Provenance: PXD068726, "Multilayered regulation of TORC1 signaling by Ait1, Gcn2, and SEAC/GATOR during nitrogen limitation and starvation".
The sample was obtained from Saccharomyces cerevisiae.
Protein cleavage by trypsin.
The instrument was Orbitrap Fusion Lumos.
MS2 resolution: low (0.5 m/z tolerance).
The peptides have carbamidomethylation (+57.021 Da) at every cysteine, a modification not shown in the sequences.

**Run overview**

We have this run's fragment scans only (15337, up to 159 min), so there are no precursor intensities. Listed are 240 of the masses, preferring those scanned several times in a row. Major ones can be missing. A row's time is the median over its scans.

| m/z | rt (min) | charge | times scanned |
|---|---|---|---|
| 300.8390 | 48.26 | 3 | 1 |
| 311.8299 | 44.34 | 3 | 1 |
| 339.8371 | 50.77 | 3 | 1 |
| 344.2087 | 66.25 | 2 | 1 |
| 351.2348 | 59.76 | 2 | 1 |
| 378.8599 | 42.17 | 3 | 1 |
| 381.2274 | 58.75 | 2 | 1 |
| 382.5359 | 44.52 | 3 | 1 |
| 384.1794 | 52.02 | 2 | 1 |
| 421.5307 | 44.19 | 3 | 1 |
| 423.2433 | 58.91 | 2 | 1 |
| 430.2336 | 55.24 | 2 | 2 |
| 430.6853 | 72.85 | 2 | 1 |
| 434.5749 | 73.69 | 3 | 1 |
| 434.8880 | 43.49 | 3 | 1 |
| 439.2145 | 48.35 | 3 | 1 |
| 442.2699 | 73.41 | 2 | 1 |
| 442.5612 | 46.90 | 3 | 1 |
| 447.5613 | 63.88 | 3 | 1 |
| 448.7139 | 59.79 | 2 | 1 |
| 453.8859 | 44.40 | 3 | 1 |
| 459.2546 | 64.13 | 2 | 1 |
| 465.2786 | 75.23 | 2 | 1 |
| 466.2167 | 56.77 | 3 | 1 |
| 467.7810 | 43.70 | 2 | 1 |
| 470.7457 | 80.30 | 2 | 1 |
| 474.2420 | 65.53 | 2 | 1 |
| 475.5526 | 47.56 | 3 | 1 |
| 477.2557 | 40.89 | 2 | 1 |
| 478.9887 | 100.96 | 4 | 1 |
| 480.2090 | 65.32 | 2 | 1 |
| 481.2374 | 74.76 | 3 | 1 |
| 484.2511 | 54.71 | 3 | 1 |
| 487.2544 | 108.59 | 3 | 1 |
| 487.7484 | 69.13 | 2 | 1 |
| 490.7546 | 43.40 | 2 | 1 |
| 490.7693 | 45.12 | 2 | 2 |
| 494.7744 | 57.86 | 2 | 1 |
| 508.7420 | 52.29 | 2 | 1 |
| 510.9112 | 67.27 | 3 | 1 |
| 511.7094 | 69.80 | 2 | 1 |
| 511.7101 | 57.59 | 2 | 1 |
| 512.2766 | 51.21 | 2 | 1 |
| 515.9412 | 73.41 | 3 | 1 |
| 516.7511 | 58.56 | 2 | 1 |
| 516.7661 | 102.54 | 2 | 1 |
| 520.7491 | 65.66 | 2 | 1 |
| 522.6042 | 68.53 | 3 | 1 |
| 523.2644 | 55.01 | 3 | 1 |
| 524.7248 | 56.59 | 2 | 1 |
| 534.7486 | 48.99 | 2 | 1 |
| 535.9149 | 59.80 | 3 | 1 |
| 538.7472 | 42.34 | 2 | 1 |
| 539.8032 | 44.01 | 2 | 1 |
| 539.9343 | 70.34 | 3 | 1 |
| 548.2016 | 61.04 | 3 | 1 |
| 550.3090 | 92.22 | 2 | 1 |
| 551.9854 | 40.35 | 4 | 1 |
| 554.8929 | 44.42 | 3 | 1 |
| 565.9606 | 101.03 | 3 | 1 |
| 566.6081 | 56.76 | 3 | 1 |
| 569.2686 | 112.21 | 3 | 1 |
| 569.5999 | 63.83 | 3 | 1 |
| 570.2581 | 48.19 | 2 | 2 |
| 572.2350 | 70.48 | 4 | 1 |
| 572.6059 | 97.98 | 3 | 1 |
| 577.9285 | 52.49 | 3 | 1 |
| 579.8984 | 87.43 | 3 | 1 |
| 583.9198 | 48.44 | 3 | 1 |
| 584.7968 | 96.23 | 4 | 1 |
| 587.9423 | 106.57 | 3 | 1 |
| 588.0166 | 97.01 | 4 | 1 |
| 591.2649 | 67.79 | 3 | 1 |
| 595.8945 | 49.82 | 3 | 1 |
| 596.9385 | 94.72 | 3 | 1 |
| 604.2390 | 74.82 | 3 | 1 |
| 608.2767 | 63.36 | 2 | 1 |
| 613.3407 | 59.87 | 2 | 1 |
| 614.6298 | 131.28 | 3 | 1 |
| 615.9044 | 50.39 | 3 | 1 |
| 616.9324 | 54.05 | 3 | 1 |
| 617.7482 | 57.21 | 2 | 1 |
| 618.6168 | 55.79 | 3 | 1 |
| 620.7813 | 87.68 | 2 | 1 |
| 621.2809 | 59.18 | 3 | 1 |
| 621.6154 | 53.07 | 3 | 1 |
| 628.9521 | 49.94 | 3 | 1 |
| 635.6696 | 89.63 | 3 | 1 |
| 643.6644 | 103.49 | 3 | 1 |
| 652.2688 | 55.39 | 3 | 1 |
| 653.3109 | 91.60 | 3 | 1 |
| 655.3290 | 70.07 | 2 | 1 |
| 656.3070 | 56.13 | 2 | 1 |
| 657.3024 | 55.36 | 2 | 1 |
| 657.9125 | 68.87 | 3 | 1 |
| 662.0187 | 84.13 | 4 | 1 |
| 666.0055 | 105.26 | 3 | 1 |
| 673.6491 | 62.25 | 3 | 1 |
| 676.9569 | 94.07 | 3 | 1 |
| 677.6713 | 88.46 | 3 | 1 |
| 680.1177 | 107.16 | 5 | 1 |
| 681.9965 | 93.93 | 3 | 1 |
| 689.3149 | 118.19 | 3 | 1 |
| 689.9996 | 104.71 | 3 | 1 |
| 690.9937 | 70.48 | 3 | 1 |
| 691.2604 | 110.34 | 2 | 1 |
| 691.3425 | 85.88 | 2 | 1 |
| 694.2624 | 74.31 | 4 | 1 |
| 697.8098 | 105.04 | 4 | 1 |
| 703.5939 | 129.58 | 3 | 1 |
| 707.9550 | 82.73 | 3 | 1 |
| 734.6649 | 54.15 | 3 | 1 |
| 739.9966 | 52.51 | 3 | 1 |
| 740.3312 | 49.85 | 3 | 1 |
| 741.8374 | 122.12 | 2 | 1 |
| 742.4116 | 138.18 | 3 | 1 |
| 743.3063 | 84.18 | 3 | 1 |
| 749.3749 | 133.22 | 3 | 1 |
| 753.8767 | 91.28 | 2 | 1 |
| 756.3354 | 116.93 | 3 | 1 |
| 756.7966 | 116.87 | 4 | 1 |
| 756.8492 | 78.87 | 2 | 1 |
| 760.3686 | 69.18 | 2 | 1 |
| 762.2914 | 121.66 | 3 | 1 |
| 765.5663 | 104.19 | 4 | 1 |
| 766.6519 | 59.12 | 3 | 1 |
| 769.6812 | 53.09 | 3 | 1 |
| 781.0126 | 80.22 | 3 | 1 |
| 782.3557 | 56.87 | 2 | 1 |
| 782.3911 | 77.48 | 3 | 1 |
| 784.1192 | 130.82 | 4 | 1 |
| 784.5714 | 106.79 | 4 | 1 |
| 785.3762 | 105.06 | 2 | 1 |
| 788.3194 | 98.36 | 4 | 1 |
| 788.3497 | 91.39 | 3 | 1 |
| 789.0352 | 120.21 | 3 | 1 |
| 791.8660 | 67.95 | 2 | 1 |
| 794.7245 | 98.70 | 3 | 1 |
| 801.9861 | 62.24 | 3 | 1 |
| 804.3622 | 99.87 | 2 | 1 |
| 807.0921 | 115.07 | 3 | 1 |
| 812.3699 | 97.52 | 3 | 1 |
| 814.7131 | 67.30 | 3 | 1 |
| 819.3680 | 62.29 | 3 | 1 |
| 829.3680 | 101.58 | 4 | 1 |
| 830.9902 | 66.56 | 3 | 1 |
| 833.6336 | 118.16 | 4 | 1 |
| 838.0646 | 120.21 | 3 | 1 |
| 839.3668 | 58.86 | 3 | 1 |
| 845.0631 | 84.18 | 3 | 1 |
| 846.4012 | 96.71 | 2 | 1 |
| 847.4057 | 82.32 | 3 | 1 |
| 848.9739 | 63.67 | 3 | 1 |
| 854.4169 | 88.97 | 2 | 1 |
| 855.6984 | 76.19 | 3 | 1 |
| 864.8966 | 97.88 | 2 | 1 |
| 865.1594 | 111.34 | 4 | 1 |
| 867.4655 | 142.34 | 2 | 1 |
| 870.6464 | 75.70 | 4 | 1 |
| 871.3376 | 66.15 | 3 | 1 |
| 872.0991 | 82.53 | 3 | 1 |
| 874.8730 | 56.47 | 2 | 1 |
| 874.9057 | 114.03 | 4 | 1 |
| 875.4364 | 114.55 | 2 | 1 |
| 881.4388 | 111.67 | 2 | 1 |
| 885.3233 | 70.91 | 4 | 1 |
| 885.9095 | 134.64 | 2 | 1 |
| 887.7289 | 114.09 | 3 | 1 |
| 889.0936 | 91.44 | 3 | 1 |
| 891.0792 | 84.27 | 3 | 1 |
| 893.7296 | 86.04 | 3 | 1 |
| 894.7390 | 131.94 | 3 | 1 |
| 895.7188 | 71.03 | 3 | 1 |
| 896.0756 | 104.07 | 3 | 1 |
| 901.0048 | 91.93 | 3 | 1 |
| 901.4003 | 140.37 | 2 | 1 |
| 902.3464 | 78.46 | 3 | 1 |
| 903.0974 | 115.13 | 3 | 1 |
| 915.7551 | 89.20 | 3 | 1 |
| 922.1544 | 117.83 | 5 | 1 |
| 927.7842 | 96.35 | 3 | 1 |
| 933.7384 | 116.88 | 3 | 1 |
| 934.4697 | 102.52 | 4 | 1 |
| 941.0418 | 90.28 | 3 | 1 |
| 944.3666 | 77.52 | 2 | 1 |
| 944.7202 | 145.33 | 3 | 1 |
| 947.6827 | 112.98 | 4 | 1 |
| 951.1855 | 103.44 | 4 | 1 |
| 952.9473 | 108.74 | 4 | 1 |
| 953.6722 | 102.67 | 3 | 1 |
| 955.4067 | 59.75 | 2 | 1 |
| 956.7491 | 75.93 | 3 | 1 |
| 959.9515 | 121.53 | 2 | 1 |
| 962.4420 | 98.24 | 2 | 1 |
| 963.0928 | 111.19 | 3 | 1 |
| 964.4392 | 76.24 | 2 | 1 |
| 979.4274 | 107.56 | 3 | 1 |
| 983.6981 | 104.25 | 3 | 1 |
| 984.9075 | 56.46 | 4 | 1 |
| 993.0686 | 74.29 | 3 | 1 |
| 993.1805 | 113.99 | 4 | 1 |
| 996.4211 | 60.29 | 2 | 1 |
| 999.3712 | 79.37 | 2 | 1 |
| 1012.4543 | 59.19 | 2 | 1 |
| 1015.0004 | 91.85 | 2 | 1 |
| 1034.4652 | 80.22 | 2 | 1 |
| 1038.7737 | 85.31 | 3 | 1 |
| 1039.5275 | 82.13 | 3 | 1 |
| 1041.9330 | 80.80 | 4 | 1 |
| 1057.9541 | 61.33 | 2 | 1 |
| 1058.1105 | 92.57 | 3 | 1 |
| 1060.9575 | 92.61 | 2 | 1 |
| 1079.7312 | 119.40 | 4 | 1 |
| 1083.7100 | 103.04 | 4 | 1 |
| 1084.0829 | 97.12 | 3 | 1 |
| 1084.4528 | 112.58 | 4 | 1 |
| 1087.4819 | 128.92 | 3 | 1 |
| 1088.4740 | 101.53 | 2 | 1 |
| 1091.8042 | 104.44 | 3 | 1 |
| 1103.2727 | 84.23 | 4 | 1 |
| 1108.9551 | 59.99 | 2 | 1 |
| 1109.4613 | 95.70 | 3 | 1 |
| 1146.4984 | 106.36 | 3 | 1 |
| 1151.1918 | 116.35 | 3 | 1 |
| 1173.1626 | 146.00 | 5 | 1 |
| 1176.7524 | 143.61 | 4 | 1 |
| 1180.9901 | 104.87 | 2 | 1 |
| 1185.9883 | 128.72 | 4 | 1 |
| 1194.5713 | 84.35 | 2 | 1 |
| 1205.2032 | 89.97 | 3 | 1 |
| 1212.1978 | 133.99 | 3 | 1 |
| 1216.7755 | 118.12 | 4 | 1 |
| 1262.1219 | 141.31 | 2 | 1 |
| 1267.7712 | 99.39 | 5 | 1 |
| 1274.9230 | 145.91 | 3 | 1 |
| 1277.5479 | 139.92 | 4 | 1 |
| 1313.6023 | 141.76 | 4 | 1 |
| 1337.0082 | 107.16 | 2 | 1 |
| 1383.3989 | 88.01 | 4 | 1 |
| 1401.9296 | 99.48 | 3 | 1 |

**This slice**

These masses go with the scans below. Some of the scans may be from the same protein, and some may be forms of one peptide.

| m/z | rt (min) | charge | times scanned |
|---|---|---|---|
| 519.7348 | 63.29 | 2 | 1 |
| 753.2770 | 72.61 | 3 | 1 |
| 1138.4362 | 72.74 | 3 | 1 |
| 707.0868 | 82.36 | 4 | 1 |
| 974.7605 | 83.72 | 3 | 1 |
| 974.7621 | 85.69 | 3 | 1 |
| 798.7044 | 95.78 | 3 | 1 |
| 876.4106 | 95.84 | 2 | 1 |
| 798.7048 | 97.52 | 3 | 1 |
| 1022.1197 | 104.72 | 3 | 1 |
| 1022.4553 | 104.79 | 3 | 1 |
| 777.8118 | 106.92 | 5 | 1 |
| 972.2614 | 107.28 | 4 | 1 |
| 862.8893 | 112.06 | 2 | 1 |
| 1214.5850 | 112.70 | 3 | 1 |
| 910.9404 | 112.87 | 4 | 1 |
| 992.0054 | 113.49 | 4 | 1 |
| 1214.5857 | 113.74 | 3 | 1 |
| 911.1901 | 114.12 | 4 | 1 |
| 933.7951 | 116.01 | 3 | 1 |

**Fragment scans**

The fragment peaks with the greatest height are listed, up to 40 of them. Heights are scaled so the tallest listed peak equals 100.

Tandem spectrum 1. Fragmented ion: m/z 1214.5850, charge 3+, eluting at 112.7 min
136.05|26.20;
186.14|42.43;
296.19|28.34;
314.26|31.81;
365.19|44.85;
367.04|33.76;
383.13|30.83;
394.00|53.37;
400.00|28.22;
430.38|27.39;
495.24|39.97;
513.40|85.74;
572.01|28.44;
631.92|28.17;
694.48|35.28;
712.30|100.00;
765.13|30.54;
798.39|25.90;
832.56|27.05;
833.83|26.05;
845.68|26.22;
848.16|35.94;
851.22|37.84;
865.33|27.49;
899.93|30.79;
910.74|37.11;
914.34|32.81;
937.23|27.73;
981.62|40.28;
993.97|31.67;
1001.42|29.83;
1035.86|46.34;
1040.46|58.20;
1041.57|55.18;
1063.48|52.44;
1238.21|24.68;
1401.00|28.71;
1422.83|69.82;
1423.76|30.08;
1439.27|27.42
Interpretation: NVDAPVTADT(+79.97)PPAQTFTPSEVPPSTPQQSSPPTAK via the M+1 peak (30%); NVDAPVTADTPPAQTFT(+79.97)PSEVPPSTPQQSSPPTAK via the M+1 peak (15%); NVDAPVT(+79.97)ADTPPAQTFTPSEVPPSTPQQSSPPTAK via the M+1 peak (5%); NVDAPVTADTPPAQTFTPS(+79.97)EVPPSTPQQSSPPTAK via the M+1 peak (5%)
Localization is not certain.
Protein: Suppressor of yeast profilin deletion (SYP1, P25623), if the peptide is right
Peak labels for the first candidate: 513.40 is y5 | 1422.83 is y14 | 1040.46 is y10 | 1063.48 is b11-H3PO4 | 186.14 is a2 | 1423.76 is y14 M+1 | 865.33 is b9-H2O | 798.39 is y8-NH3

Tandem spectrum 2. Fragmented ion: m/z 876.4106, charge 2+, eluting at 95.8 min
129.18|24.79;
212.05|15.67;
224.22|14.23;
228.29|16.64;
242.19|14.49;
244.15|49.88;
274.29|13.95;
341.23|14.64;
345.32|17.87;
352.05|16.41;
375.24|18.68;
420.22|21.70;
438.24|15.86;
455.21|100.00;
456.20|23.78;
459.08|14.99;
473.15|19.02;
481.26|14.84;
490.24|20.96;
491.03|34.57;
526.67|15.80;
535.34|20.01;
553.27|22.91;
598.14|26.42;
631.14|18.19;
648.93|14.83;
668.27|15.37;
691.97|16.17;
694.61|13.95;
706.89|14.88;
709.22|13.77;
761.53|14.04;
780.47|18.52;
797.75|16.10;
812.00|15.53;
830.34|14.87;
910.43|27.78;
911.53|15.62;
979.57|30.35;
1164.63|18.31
Interpretation: AGSFGAPSS(+79.97)PTSGIPNPK (80%); AGSFGAPS(+79.97)SPTSGIPNPK (5%)
Localization is not certain.
Protein: Serine/threonine-protein phosphatase PPQ (PPQ1, P32945)
Peak labels for the first candidate: 455.21 is y4 | 244.15 is y2 | 491.03 is b6 | 979.57 is y10-H3PO4 | 910.43 is y9 | 129.18 is b2 or y1-H2O | 456.20 is y4 M+1 | 420.22 is b5 | 490.24 is y10-H3PO4++ | 473.15 is b6-H2O | 1164.63 is y11 | 438.24 is y4-NH3 | 911.53 is y9 M+1 | 341.23 is y3-NH3

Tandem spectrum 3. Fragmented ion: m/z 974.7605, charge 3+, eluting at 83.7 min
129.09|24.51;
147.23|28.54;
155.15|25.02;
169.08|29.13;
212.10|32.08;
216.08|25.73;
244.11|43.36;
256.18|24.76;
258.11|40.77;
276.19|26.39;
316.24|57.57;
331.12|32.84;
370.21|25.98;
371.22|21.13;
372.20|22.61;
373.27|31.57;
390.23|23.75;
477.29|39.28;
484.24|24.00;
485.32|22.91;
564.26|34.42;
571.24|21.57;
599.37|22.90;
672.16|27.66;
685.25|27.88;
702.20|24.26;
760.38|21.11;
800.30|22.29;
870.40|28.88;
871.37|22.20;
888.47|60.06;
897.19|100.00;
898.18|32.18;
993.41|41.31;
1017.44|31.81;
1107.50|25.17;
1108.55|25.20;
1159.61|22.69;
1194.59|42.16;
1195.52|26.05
Interpretation: SQDQENPAFLPGTNNNSN(+0.98)SNNNSSNEK (25%); SQDQENPAFLPGTNNN(+0.98)SNSNNNSSNEK (25%); SQDQENPAFLPGTN(+0.98)NNSNSNNNSSNEK (25%); SQDQENPAFLPGTNN(+0.98)NSNSNNNSSNEK (15%)
Protein: Signal recognition particle subunit SEC65 (SEC65, P29478)
Peak labels for the first candidate: 897.19 is y17++ | 993.41 is y9 | 477.29 is y4 | 564.26 is y5 | 331.12 is b3 | 1017.44 is b9 | 870.40 is b8 | 147.23 is y1 | 685.25 is b6-NH3 | 276.19 is y2 | 1195.52 is y11 | 216.08 is b2 | 1108.55 is y10 | 129.09 is y1-H2O | 702.20 is b6 | 390.23 is y3 | 372.20 is y3-H2O | 571.24 is b5-NH3 | 760.38 is y14-H2O++

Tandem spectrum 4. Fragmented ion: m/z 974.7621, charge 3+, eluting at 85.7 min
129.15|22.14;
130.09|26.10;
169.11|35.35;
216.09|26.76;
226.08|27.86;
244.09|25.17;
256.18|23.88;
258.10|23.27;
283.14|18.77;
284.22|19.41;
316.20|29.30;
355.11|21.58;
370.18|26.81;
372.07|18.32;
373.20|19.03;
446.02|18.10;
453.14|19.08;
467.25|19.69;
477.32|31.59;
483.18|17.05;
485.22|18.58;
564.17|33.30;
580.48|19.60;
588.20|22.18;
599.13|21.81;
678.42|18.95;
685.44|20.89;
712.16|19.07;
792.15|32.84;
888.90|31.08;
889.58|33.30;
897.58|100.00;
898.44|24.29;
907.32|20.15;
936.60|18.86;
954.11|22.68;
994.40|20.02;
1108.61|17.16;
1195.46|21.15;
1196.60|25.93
Interpretation: SQDQENPAFLPGTNNNSNSN(+0.98)NNSSNEK (60%); SQDQENPAFLPGTNNNSNSNN(+0.98)NSSNEK (20%); SQDQENPAFLPGTNNNSNSNNN(+0.98)SSNEK (5%)
Localization is not certain.
Protein: Signal recognition particle subunit SEC65 (SEC65, P29478)
Peak labels for the first candidate: 564.17 is y5 | 792.15 is y7 | 477.32 is y4 | 216.09 is b2 | 130.09 is y1-NH3 | 258.10 is y2-H2O | 588.20 is b5 | 129.15 is y1-H2O | 1195.46 is y11 | 907.32 is y8 | 994.40 is y9 | 712.16 is y13++ | 373.20 is y3-NH3 | 678.42 is y6 | 372.07 is y3-H2O

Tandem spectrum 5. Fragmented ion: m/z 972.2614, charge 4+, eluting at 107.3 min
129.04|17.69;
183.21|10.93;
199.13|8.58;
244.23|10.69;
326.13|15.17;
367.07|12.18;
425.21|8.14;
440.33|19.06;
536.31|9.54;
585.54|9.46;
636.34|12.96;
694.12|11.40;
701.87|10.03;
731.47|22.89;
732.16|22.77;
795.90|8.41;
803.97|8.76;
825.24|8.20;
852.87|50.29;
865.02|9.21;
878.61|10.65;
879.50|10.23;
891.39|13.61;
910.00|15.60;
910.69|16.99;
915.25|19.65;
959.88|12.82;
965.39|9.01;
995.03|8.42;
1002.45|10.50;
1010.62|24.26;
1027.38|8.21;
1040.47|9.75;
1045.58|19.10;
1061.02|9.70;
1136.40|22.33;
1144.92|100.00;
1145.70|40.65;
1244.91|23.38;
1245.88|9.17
Interpretation: TKPLPVEPAS(+79.97)PSISLPTATVDNQPSGQVDSRPLHIR via the M+1 peak (70%); TKPLPVEPASPS(+79.97)ISLPTATVDNQPSGQVDSRPLHIR via the M+1 peak (10%)
Localization is not certain.
Protein: Suppressor of yeast profilin deletion (SYP1, P25623), if the peptide is right
Peak labels for the first candidate: 1144.92 is y21++ | 852.87 is y15++ | 1244.91 is y23++ | 731.47 is y13++ or y20+++ | 1045.58 is y19++ | 440.33 is b4 | 910.00 is y16++ | 636.34 is b6 | 959.88 is y17++ | 694.12 is b14-H3PO4++ | 878.61 is y7 | 1002.45 is b10-H3PO4 | 425.21 is y3

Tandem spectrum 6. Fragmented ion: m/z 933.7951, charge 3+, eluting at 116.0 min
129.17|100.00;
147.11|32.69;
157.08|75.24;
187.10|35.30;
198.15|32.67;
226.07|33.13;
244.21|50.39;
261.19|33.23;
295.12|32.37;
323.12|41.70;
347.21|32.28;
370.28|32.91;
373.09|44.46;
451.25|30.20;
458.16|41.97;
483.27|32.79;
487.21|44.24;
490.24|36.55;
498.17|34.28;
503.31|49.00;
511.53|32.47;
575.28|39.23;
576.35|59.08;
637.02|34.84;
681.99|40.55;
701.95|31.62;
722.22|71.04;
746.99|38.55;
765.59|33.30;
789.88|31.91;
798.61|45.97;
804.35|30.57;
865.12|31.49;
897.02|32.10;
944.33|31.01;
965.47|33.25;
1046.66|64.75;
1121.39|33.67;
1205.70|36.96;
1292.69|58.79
Interpretation: GVQS(+79.97)PPKPPPSNEISGTIENDVESIK (80%)
Protein: SAGA complex subunit NGG1 (NGG1, P32494), if the peptide is right
Peak labels: 129.17 is a2 or y1-H2O | 157.08 is b2 | 1046.66 is y9 | 798.61 is b15++ | 575.28 is y5 | 965.47 is y18++ | 147.11 is y1 | 347.21 is y3 | 804.35 is y7 | 451.25 is b5-H3PO4

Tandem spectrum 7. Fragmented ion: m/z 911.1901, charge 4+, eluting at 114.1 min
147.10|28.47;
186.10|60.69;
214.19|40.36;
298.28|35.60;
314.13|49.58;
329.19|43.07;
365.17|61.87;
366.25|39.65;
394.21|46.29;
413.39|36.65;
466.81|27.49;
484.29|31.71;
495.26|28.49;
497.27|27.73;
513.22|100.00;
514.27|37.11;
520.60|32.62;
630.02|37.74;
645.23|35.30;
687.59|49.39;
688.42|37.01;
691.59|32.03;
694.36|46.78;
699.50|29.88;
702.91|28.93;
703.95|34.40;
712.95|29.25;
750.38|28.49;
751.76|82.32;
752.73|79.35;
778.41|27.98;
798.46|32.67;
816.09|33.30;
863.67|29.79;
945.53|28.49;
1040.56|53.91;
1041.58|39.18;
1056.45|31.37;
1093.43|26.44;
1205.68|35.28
Interpretation: NVDAPVTADTPPAQTFTPSEVPPST(+79.97)PQQSSPPTAK via the M+1 peak (50%); NVDAPVTADTPPAQTFTPSEVPPS(+79.97)TPQQSSPPTAK via the M+1 peak (20%); NVDAPVTADT(+79.97)PPAQTFTPSEVPPSTPQQSSPPTAK via the M+1 peak (5%)
Localization is not certain.
Protein: Suppressor of yeast profilin deletion (SYP1, P25623), if the peptide is right
Peak labels for the first candidate: 513.22 is y5 | 186.10 is a2 | 1040.56 is y10 | 687.59 is y7 | 329.19 is b3 | 214.19 is b2 | 1041.58 is y10 M+1 | 514.27 is y5 M+1 | 863.67 is b17++ | 702.91 is y14-H3PO4++ | 495.26 is y5-H2O | 750.38 is b8-H2O | 147.10 is y1 | 497.27 is b5

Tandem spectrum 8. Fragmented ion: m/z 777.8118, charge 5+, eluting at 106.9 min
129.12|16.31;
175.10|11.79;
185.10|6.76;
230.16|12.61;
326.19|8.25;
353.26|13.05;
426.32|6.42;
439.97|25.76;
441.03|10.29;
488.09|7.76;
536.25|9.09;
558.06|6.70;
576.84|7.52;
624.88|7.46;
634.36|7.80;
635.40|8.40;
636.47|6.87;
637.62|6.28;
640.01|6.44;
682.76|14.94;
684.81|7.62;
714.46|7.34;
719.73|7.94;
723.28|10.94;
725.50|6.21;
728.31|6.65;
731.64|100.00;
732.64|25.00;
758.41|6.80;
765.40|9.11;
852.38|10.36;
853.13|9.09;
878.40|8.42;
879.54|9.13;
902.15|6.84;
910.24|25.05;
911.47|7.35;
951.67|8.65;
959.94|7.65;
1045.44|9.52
Interpretation: TKPLPVEPAS(+79.97)PSISLPTATVDNQPSGQVDSRPLHIR (55%); TKPLPVEPASPSIS(+79.97)LPTATVDNQPSGQVDSRPLHIR (10%); TKPLPVEPASPS(+79.97)ISLPTATVDNQPSGQVDSRPLHIR (10%); TKPLPVEPASPSISLPT(+79.97)ATVDNQPSGQVDSRPLHIR (10%)
Localization is not certain.
Protein: Suppressor of yeast profilin deletion (SYP1, P25623)
Peak labels for the first candidate: 439.97 is y7++ | 910.24 is y16++ | 682.76 is y12++ | 230.16 is b2 | 175.10 is y1 | 852.38 is y15++ | 1045.44 is y19++ | 765.40 is b7 | 878.40 is y7 | 635.40 is y5

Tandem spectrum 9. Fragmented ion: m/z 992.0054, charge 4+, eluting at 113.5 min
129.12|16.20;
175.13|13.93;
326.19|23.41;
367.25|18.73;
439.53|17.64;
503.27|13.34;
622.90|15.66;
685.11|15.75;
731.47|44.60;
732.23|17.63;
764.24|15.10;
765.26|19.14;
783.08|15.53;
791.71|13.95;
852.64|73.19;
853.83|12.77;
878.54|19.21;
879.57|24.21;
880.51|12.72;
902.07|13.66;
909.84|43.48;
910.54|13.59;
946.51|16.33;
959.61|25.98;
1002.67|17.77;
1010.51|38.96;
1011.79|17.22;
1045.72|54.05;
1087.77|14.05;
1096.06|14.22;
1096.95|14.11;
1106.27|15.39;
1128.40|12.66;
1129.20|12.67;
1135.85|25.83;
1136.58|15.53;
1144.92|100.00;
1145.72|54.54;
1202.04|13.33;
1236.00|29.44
Interpretation: TKPLPVEPAS(+79.97)PS(+79.97)ISLPTATVDNQPSGQVDSRPLHIR (35%); TKPLPVEPAS(+79.97)PSIS(+79.97)LPTATVDNQPSGQVDSRPLHIR (30%); T(+79.97)KPLPVEPASPS(+79.97)ISLPTATVDNQPSGQVDSRPLHIR (5%); T(+79.97)KPLPVEPASPSIS(+79.97)LPTATVDNQPSGQVDSRPLHIR (5%)
Localization is not certain.
Protein: Suppressor of yeast profilin deletion (SYP1, P25623), if the peptide is right
Peak labels for the first candidate: 1144.92 is y21++ | 852.64 is y15++ | 1045.72 is y19++ | 731.47 is y13++ or y20+++ | 909.84 is y16++ | 1010.51 is y18++ | 959.61 is y17++ | 878.54 is y7 | 765.26 is b7 | 1002.67 is b10-H3PO4 or y28-H3PO4+++ | 1011.79 is y27+++ | 783.08 is b14++ | 1096.06 is y20++ | 791.71 is y6 | 175.13 is y1

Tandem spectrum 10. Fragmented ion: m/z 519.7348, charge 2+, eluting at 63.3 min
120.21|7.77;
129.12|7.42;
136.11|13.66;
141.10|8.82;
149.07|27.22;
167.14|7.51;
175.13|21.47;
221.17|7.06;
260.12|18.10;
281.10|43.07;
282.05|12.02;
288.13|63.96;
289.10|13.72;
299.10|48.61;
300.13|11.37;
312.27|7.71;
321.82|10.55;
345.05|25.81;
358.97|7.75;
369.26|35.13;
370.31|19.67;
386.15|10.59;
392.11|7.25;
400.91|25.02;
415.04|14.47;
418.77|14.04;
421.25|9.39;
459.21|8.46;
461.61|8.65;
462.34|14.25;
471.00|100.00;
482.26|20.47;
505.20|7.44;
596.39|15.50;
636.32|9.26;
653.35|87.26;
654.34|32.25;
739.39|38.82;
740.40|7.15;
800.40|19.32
Interpretation: S(+79.97)AFGNIGHR (99%)
Protein: Suppressor of yeast profilin deletion (SYP1, P25623)
Peak labels: 471.00 is prec-H3PO4++ | 653.35 is y6 | 288.13 is b3-H3PO4 | 299.10 is y5++ | 369.26 is y3 | 654.34 is y6 M+1 | 400.91 is y7++ | 175.13 is y1 | 482.26 is y4 | 800.40 is y7 | 596.39 is y5 | 386.15 is b3 | 636.32 is y6-NH3 | 141.10 is b2-H3PO4 | 459.21 is b5-H3PO4 | 120.21 is imm(F) | 312.27 is y2 | 221.17 is b2-H2O

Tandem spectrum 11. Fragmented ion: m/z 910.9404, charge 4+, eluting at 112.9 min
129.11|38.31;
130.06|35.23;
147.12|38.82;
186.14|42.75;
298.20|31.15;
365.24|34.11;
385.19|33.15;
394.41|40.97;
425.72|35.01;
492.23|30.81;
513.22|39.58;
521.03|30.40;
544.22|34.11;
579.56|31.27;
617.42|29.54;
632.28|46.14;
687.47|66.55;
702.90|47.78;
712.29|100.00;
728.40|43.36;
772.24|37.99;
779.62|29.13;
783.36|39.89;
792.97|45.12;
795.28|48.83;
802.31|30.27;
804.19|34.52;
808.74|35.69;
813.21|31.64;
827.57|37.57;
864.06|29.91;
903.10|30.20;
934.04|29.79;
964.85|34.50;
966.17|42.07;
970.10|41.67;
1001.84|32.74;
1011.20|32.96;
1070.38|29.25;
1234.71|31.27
Interpretation: NVDAPVTADT(+79.97)PPAQTFTPSEVPPSTPQQSSPPTAK (25%); NVDAPVTADTPPAQTFT(+79.97)PSEVPPSTPQQSSPPTAK (10%); NVDAPVT(+79.97)ADTPPAQTFTPSEVPPSTPQQSSPPTAK (5%); NVDAPVTADTPPAQTFTPS(+79.97)EVPPSTPQQSSPPTAK (5%)
Localization is not certain.
Protein: Suppressor of yeast profilin deletion (SYP1, P25623), if the peptide is right
Peak labels for the first candidate: 687.47 is y7 | 186.14 is a2 | 513.22 is y5 | 147.12 is y1 | 129.11 is y1-H2O | 779.62 is b15++

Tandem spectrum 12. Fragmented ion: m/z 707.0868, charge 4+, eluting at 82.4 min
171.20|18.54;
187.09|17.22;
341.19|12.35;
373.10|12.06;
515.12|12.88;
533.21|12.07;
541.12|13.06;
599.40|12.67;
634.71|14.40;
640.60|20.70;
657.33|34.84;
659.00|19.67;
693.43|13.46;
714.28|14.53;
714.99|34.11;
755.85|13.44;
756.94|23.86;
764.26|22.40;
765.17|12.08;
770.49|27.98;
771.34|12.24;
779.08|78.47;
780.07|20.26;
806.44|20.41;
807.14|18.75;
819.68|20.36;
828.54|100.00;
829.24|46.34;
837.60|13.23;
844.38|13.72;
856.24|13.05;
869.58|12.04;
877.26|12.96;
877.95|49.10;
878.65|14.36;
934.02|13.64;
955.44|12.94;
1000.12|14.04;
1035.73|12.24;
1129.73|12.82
Interpretation: LGSTIDAADEVVEDNTS(+79.97)QSQRRPEK (40%); LGSTIDAADEVVEDNT(+79.97)SQSQRRPEK (30%); LGSTIDAADEVVEDNTSQS(+79.97)QRRPEK (25%)
Localization is not certain.
Protein: UBX domain-containing protein 1 (SHP1, P34223)
Peak labels for the first candidate: 779.08 is y13-H3PO4++ | 657.33 is y11-H3PO4++ | 807.14 is b16-H2O++ | 171.20 is b2 | 187.09 is y3++ | 1000.12 is y17-H3PO4++ | 844.38 is b9 | 877.26 is y14++ | 955.44 is b10-H2O | 515.12 is y8++ | 341.19 is b4-H2O | 1035.73 is y18-H3PO4++ | 373.10 is y3

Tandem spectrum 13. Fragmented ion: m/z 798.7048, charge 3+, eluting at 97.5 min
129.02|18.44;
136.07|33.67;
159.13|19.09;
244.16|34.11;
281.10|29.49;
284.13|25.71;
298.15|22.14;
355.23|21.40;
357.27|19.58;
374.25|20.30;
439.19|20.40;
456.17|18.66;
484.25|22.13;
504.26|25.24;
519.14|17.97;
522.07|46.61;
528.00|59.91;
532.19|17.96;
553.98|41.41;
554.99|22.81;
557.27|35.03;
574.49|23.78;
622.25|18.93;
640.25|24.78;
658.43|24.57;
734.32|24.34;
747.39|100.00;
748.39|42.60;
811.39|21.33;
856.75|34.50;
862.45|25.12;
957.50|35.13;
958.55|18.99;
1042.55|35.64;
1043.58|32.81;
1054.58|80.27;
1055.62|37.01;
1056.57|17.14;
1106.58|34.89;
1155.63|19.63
Interpretation: S(+79.97)NNWTPGEASDTPPLPPHATPK (75%); SNNWT(+79.97)PGEASDTPPLPPHATPK (10%)
Localization is not certain.
Protein: Suppressor of yeast profilin deletion (SYP1, P25623)
Peak labels for the first candidate: 747.39 is y7 | 1054.58 is y10 | 528.00 is y10++ | 748.39 is y7 M+1 | 1055.62 is y10 M+1 | 957.50 is y9 | 856.75 is y17++ | 244.16 is y2 | 298.15 is b3-H3PO4 | 484.25 is b4-H3PO4 | 374.25 is y7++ | 1155.63 is y11 | 159.13 is imm(W) | 958.55 is y9 M+1 | 622.25 is b12-H3PO4++ | 129.02 is y1-H2O

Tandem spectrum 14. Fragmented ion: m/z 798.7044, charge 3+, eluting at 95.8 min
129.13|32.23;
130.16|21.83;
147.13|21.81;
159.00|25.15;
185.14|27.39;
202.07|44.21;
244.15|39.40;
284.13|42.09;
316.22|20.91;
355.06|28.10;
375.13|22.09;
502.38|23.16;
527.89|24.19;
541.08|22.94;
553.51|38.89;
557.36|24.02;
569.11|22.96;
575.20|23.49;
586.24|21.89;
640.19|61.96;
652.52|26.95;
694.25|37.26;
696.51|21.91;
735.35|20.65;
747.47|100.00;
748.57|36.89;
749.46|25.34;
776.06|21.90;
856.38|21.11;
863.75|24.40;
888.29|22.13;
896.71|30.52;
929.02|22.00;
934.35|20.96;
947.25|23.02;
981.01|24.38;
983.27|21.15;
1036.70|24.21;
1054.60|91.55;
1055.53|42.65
Interpretation: SNNWTPGEASDT(+79.97)PPLPPHATPK (70%); SNNWT(+79.97)PGEASDTPPLPPHATPK (10%); SNNWTPGEAS(+79.97)DTPPLPPHATPK (5%)
Localization is not certain.
Protein: Suppressor of yeast profilin deletion (SYP1, P25623)
Peak labels for the first candidate: 747.47 is y7 | 1054.60 is y10 | 202.07 is b2 | 1055.53 is y10 M+1 | 244.15 is y2 | 553.51 is y5 | 748.57 is y7 M+1 | 129.13 is y1-H2O | 896.71 is y17++ | 185.14 is b2-NH3 | 159.00 is imm(W) | 981.01 is b18-H2O++ | 1036.70 is y10-H2O | 527.89 is y10++ | 947.25 is y18++ | 586.24 is b5-NH3 | 147.13 is y1 | 316.22 is b3

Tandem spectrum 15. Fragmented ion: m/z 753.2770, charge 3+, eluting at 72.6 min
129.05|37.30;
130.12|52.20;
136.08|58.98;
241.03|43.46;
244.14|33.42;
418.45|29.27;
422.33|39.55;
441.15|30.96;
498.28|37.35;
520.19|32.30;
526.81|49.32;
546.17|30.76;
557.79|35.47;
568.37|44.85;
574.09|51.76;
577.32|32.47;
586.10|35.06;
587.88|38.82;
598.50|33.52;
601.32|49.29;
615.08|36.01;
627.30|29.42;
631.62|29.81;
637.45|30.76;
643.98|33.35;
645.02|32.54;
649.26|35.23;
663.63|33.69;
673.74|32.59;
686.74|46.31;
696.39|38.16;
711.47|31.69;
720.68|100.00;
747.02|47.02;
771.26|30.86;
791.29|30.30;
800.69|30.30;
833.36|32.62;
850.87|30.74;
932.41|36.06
Interpretation: no confident match

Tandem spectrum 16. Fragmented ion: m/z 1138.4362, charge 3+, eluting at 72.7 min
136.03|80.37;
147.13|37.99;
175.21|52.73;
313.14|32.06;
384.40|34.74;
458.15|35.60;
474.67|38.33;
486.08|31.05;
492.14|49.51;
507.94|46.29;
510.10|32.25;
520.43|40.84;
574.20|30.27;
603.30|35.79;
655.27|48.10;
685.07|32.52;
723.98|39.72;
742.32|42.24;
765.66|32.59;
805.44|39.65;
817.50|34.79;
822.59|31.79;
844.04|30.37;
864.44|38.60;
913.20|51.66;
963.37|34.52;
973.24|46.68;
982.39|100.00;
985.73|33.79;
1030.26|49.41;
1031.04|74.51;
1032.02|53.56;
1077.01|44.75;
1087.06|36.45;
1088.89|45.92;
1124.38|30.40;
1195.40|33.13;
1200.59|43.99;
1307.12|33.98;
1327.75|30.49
Interpretation: unassigned

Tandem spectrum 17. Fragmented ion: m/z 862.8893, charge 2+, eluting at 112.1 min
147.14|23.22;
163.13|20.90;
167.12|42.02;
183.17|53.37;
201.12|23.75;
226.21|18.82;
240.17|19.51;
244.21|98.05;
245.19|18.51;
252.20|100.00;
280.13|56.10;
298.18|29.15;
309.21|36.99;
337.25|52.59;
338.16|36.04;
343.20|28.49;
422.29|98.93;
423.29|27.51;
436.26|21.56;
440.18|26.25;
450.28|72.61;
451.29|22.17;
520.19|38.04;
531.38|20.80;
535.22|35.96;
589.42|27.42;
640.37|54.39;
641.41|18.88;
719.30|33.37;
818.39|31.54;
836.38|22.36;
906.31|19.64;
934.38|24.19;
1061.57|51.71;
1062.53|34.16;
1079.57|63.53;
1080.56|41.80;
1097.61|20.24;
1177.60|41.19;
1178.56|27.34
Interpretation: LGS(+79.97)PIPGESS(+79.97)PAEVPK (80%); LGS(+79.97)PIPGES(+79.97)SPAEVPK (20%)
Localization is not certain.
Protein: UBX domain-containing protein 1 (SHP1, P34223)
Peak labels for the first candidate: 244.21 is y2 | 450.28 is b5-H3PO4 | 1079.57 is y11-H3PO4 | 640.37 is y6 | 337.25 is b4-H3PO4 | 1177.60 is y11 | 343.20 is y3 | 589.42 is y11++ | 1178.56 is y11 M+1 | 147.14 is y1 | 451.29 is b5-H3PO4 M+1 | 240.17 is b3-H3PO4 | 641.41 is y6 M+1 | 226.21 is y2-H2O

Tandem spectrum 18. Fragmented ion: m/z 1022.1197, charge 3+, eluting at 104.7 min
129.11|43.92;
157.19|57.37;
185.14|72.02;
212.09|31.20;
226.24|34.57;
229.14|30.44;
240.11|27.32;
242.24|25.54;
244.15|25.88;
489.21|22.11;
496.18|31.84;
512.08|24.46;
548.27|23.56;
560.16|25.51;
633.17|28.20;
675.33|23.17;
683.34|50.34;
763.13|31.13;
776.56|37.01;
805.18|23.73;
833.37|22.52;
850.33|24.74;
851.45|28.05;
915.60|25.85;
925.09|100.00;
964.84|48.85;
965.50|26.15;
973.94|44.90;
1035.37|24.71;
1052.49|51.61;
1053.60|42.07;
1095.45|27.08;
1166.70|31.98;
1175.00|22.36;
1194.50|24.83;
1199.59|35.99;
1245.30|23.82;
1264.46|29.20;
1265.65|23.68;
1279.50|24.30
Interpretation: LASAS(+79.97)SSLTHNDLMNNEFSDSTNNSSLK (25%); LAS(+79.97)ASSSLTHNDLMNNEFSDSTNNSSLK (25%); LASASS(+79.97)SLTHNDLMNNEFSDSTNNSSLK (15%); LASASSS(+79.97)LTHNDLMNNEFSDSTNNSSLK (10%)
Localization is not certain.
Protein: Suppressor of yeast profilin deletion (SYP1, P25623), if the peptide is right
Peak labels for the first candidate: 185.14 is b2 | 157.19 is a2 | 1052.49 is y10 | 129.11 is y1-H2O | 1053.60 is y10 M+1 | 1199.59 is y11 | 763.13 is b15-H3PO4++ | 1264.46 is b12 | 633.17 is b12++ | 965.50 is y9 | 244.15 is a3 | 242.24 is y2-H2O | 850.33 is y8 | 1035.37 is b10 | 1265.65 is b12 M+1 | 548.27 is y5 | 833.37 is y8-NH3

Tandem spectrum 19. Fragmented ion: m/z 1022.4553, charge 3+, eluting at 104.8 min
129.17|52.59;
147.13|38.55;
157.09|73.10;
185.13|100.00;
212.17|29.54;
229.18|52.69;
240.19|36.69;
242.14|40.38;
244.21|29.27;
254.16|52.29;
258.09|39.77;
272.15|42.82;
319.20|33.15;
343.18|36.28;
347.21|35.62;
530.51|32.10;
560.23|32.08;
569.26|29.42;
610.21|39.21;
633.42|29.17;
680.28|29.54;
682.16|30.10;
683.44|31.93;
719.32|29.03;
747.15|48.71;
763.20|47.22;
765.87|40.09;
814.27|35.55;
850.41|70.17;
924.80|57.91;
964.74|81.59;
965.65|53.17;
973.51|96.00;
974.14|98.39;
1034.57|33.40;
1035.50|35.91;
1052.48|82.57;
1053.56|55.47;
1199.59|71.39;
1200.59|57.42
Interpretation: LASASSS(+79.97)LTHNDLMNNEFSDSTNNSSLK via the M+1 peak (35%); LASASS(+79.97)SLTHNDLMNNEFSDSTNNSSLK via the M+1 peak (25%); LASASSSLT(+79.97)HNDLMNNEFSDSTNNSSLK via the M+1 peak (20%); LASAS(+79.97)SSLTHNDLMNNEFSDSTNNSSLK via the M+1 peak (5%)
Localization is not certain.
Protein: Suppressor of yeast profilin deletion (SYP1, P25623)
Peak labels for the first candidate: 185.13 is b2 | 1052.48 is y10 | 157.09 is a2 | 1199.59 is y11 | 850.41 is y8 | 1200.59 is y11 M+1 | 1053.56 is y10 M+1 | 129.17 is y1-H2O | 254.16 is b3-H2O | 763.20 is b15-H3PO4++ or y7 | 272.15 is b3 | 242.14 is y2-H2O | 147.13 is y1 | 343.18 is b4 | 1035.50 is b10 | 347.21 is y3 | 680.28 is b13-H2O++ | 244.21 is a3

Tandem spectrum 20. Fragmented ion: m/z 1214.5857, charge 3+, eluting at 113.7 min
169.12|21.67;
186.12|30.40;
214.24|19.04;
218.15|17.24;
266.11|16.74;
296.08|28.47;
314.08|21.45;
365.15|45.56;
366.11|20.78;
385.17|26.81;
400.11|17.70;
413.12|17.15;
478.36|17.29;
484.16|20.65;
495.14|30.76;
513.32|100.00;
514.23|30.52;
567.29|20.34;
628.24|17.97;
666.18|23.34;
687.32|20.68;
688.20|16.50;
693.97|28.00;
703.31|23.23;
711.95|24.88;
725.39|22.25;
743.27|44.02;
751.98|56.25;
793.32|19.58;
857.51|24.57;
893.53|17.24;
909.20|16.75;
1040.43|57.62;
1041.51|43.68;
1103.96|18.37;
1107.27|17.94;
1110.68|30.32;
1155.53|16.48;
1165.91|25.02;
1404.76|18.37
Interpretation: NVDAPVTADTPPAQTFTPSEVPPST(+79.97)PQQSSPPTAK via the M+1 peak (60%); NVDAPVTADTPPAQTFTPSEVPPS(+79.97)TPQQSSPPTAK via the M+1 peak (20%)
Localization is not certain.
Protein: Suppressor of yeast profilin deletion (SYP1, P25623), if the peptide is right
Peak labels for the first candidate: 513.32 is y5 | 1040.43 is y10 | 751.98 is y14++ | 1041.51 is y10 M+1 | 514.23 is y5 M+1 | 186.12 is a2 | 703.31 is y13++ or y14-H3PO4++ | 687.32 is y7 | 214.24 is b2 | 1404.76 is y14-H3PO4 or b27-H2O++ | 400.11 is b4 | 218.15 is y2 | 909.20 is y18-H3PO4++ or y17++

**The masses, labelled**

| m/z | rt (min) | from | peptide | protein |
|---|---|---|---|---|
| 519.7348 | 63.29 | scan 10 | S(+79.97)AFGNIGHR | SYP1 |
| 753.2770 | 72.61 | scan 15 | unassigned | - |
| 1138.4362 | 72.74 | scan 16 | unassigned | - |
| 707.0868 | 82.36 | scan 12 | LGSTIDAADEVVEDNTS(+79.97)QSQRRPEK (site uncertain) | SHP1 |
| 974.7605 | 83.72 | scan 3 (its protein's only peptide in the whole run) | SQDQENPAFLPGTNNNSN(+0.98)SNNNSSNEK (uncertain) | SEC65 (rests on one peptide) |
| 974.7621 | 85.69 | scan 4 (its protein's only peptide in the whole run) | SQDQENPAFLPGTNNNSNSN(+0.98)NNSSNEK (site uncertain) | SEC65 (rests on one peptide) |
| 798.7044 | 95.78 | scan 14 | SNNWTPGEASDT(+79.97)PPLPPHATPK (site uncertain) | SYP1 |
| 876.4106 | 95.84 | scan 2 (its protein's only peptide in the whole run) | AGSFGAPSS(+79.97)PTSGIPNPK (site uncertain) | PPQ1 (rests on one peptide) |
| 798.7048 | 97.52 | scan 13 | S(+79.97)NNWTPGEASDTPPLPPHATPK (site uncertain) | SYP1 |
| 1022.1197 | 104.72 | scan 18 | LASAS(+79.97)SSLTHNDLMNNEFSDSTNNSSLK (only a guess) | SYP1, if the peptide is right |
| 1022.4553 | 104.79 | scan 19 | LASASSS(+79.97)LTHNDLMNNEFSDSTNNSSLK via the M+1 peak (site uncertain) | SYP1 |
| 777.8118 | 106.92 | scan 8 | TKPLPVEPAS(+79.97)PSISLPTATVDNQPSGQVDSRPLHIR (site uncertain) | SYP1 |
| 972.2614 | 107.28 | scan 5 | TKPLPVEPAS(+79.97)PSISLPTATVDNQPSGQVDSRPLHIR via the M+1 peak (uncertain) | SYP1, if the peptide is right |
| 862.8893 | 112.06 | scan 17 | LGS(+79.97)PIPGESS(+79.97)PAEVPK (site uncertain) | SHP1 |
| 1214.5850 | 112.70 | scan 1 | NVDAPVTADT(+79.97)PPAQTFTPSEVPPSTPQQSSPPTAK via the M+1 peak (only a guess) | SYP1, if the peptide is right |
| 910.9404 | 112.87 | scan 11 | NVDAPVTADT(+79.97)PPAQTFTPSEVPPSTPQQSSPPTAK (only a guess) | SYP1, if the peptide is right |
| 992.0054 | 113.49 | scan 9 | TKPLPVEPAS(+79.97)PS(+79.97)ISLPTATVDNQPSGQVDSRPLHIR (only a guess) | SYP1, if the peptide is right |
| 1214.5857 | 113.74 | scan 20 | NVDAPVTADTPPAQTFTPSEVPPST(+79.97)PQQSSPPTAK via the M+1 peak (uncertain) | SYP1, if the peptide is right |
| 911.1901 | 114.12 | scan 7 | NVDAPVTADTPPAQTFTPSEVPPST(+79.97)PQQSSPPTAK via the M+1 peak (uncertain) | SYP1, if the peptide is right |
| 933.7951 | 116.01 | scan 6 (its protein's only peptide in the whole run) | GVQS(+79.97)PPKPPPSNEISGTIENDVESIK (uncertain) | NGG1, if the peptide is right (rests on one peptide) |

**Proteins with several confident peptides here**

- Scans 8, 10, 13, 14 and 19: 4 peptides of Suppressor of yeast profilin deletion (SYP1, P25623). These scans cover residues 297-333, 405-426 and 487-522 of its 870 residues. Scans 1, 5, 7, 9, 11, 18 and 20 may belong here too.
- Scans 12 and 17: 2 peptides of UBX domain-containing protein 1 (SHP1, P34223). These scans cover residues 208-232 and 313-328 of its 423 residues.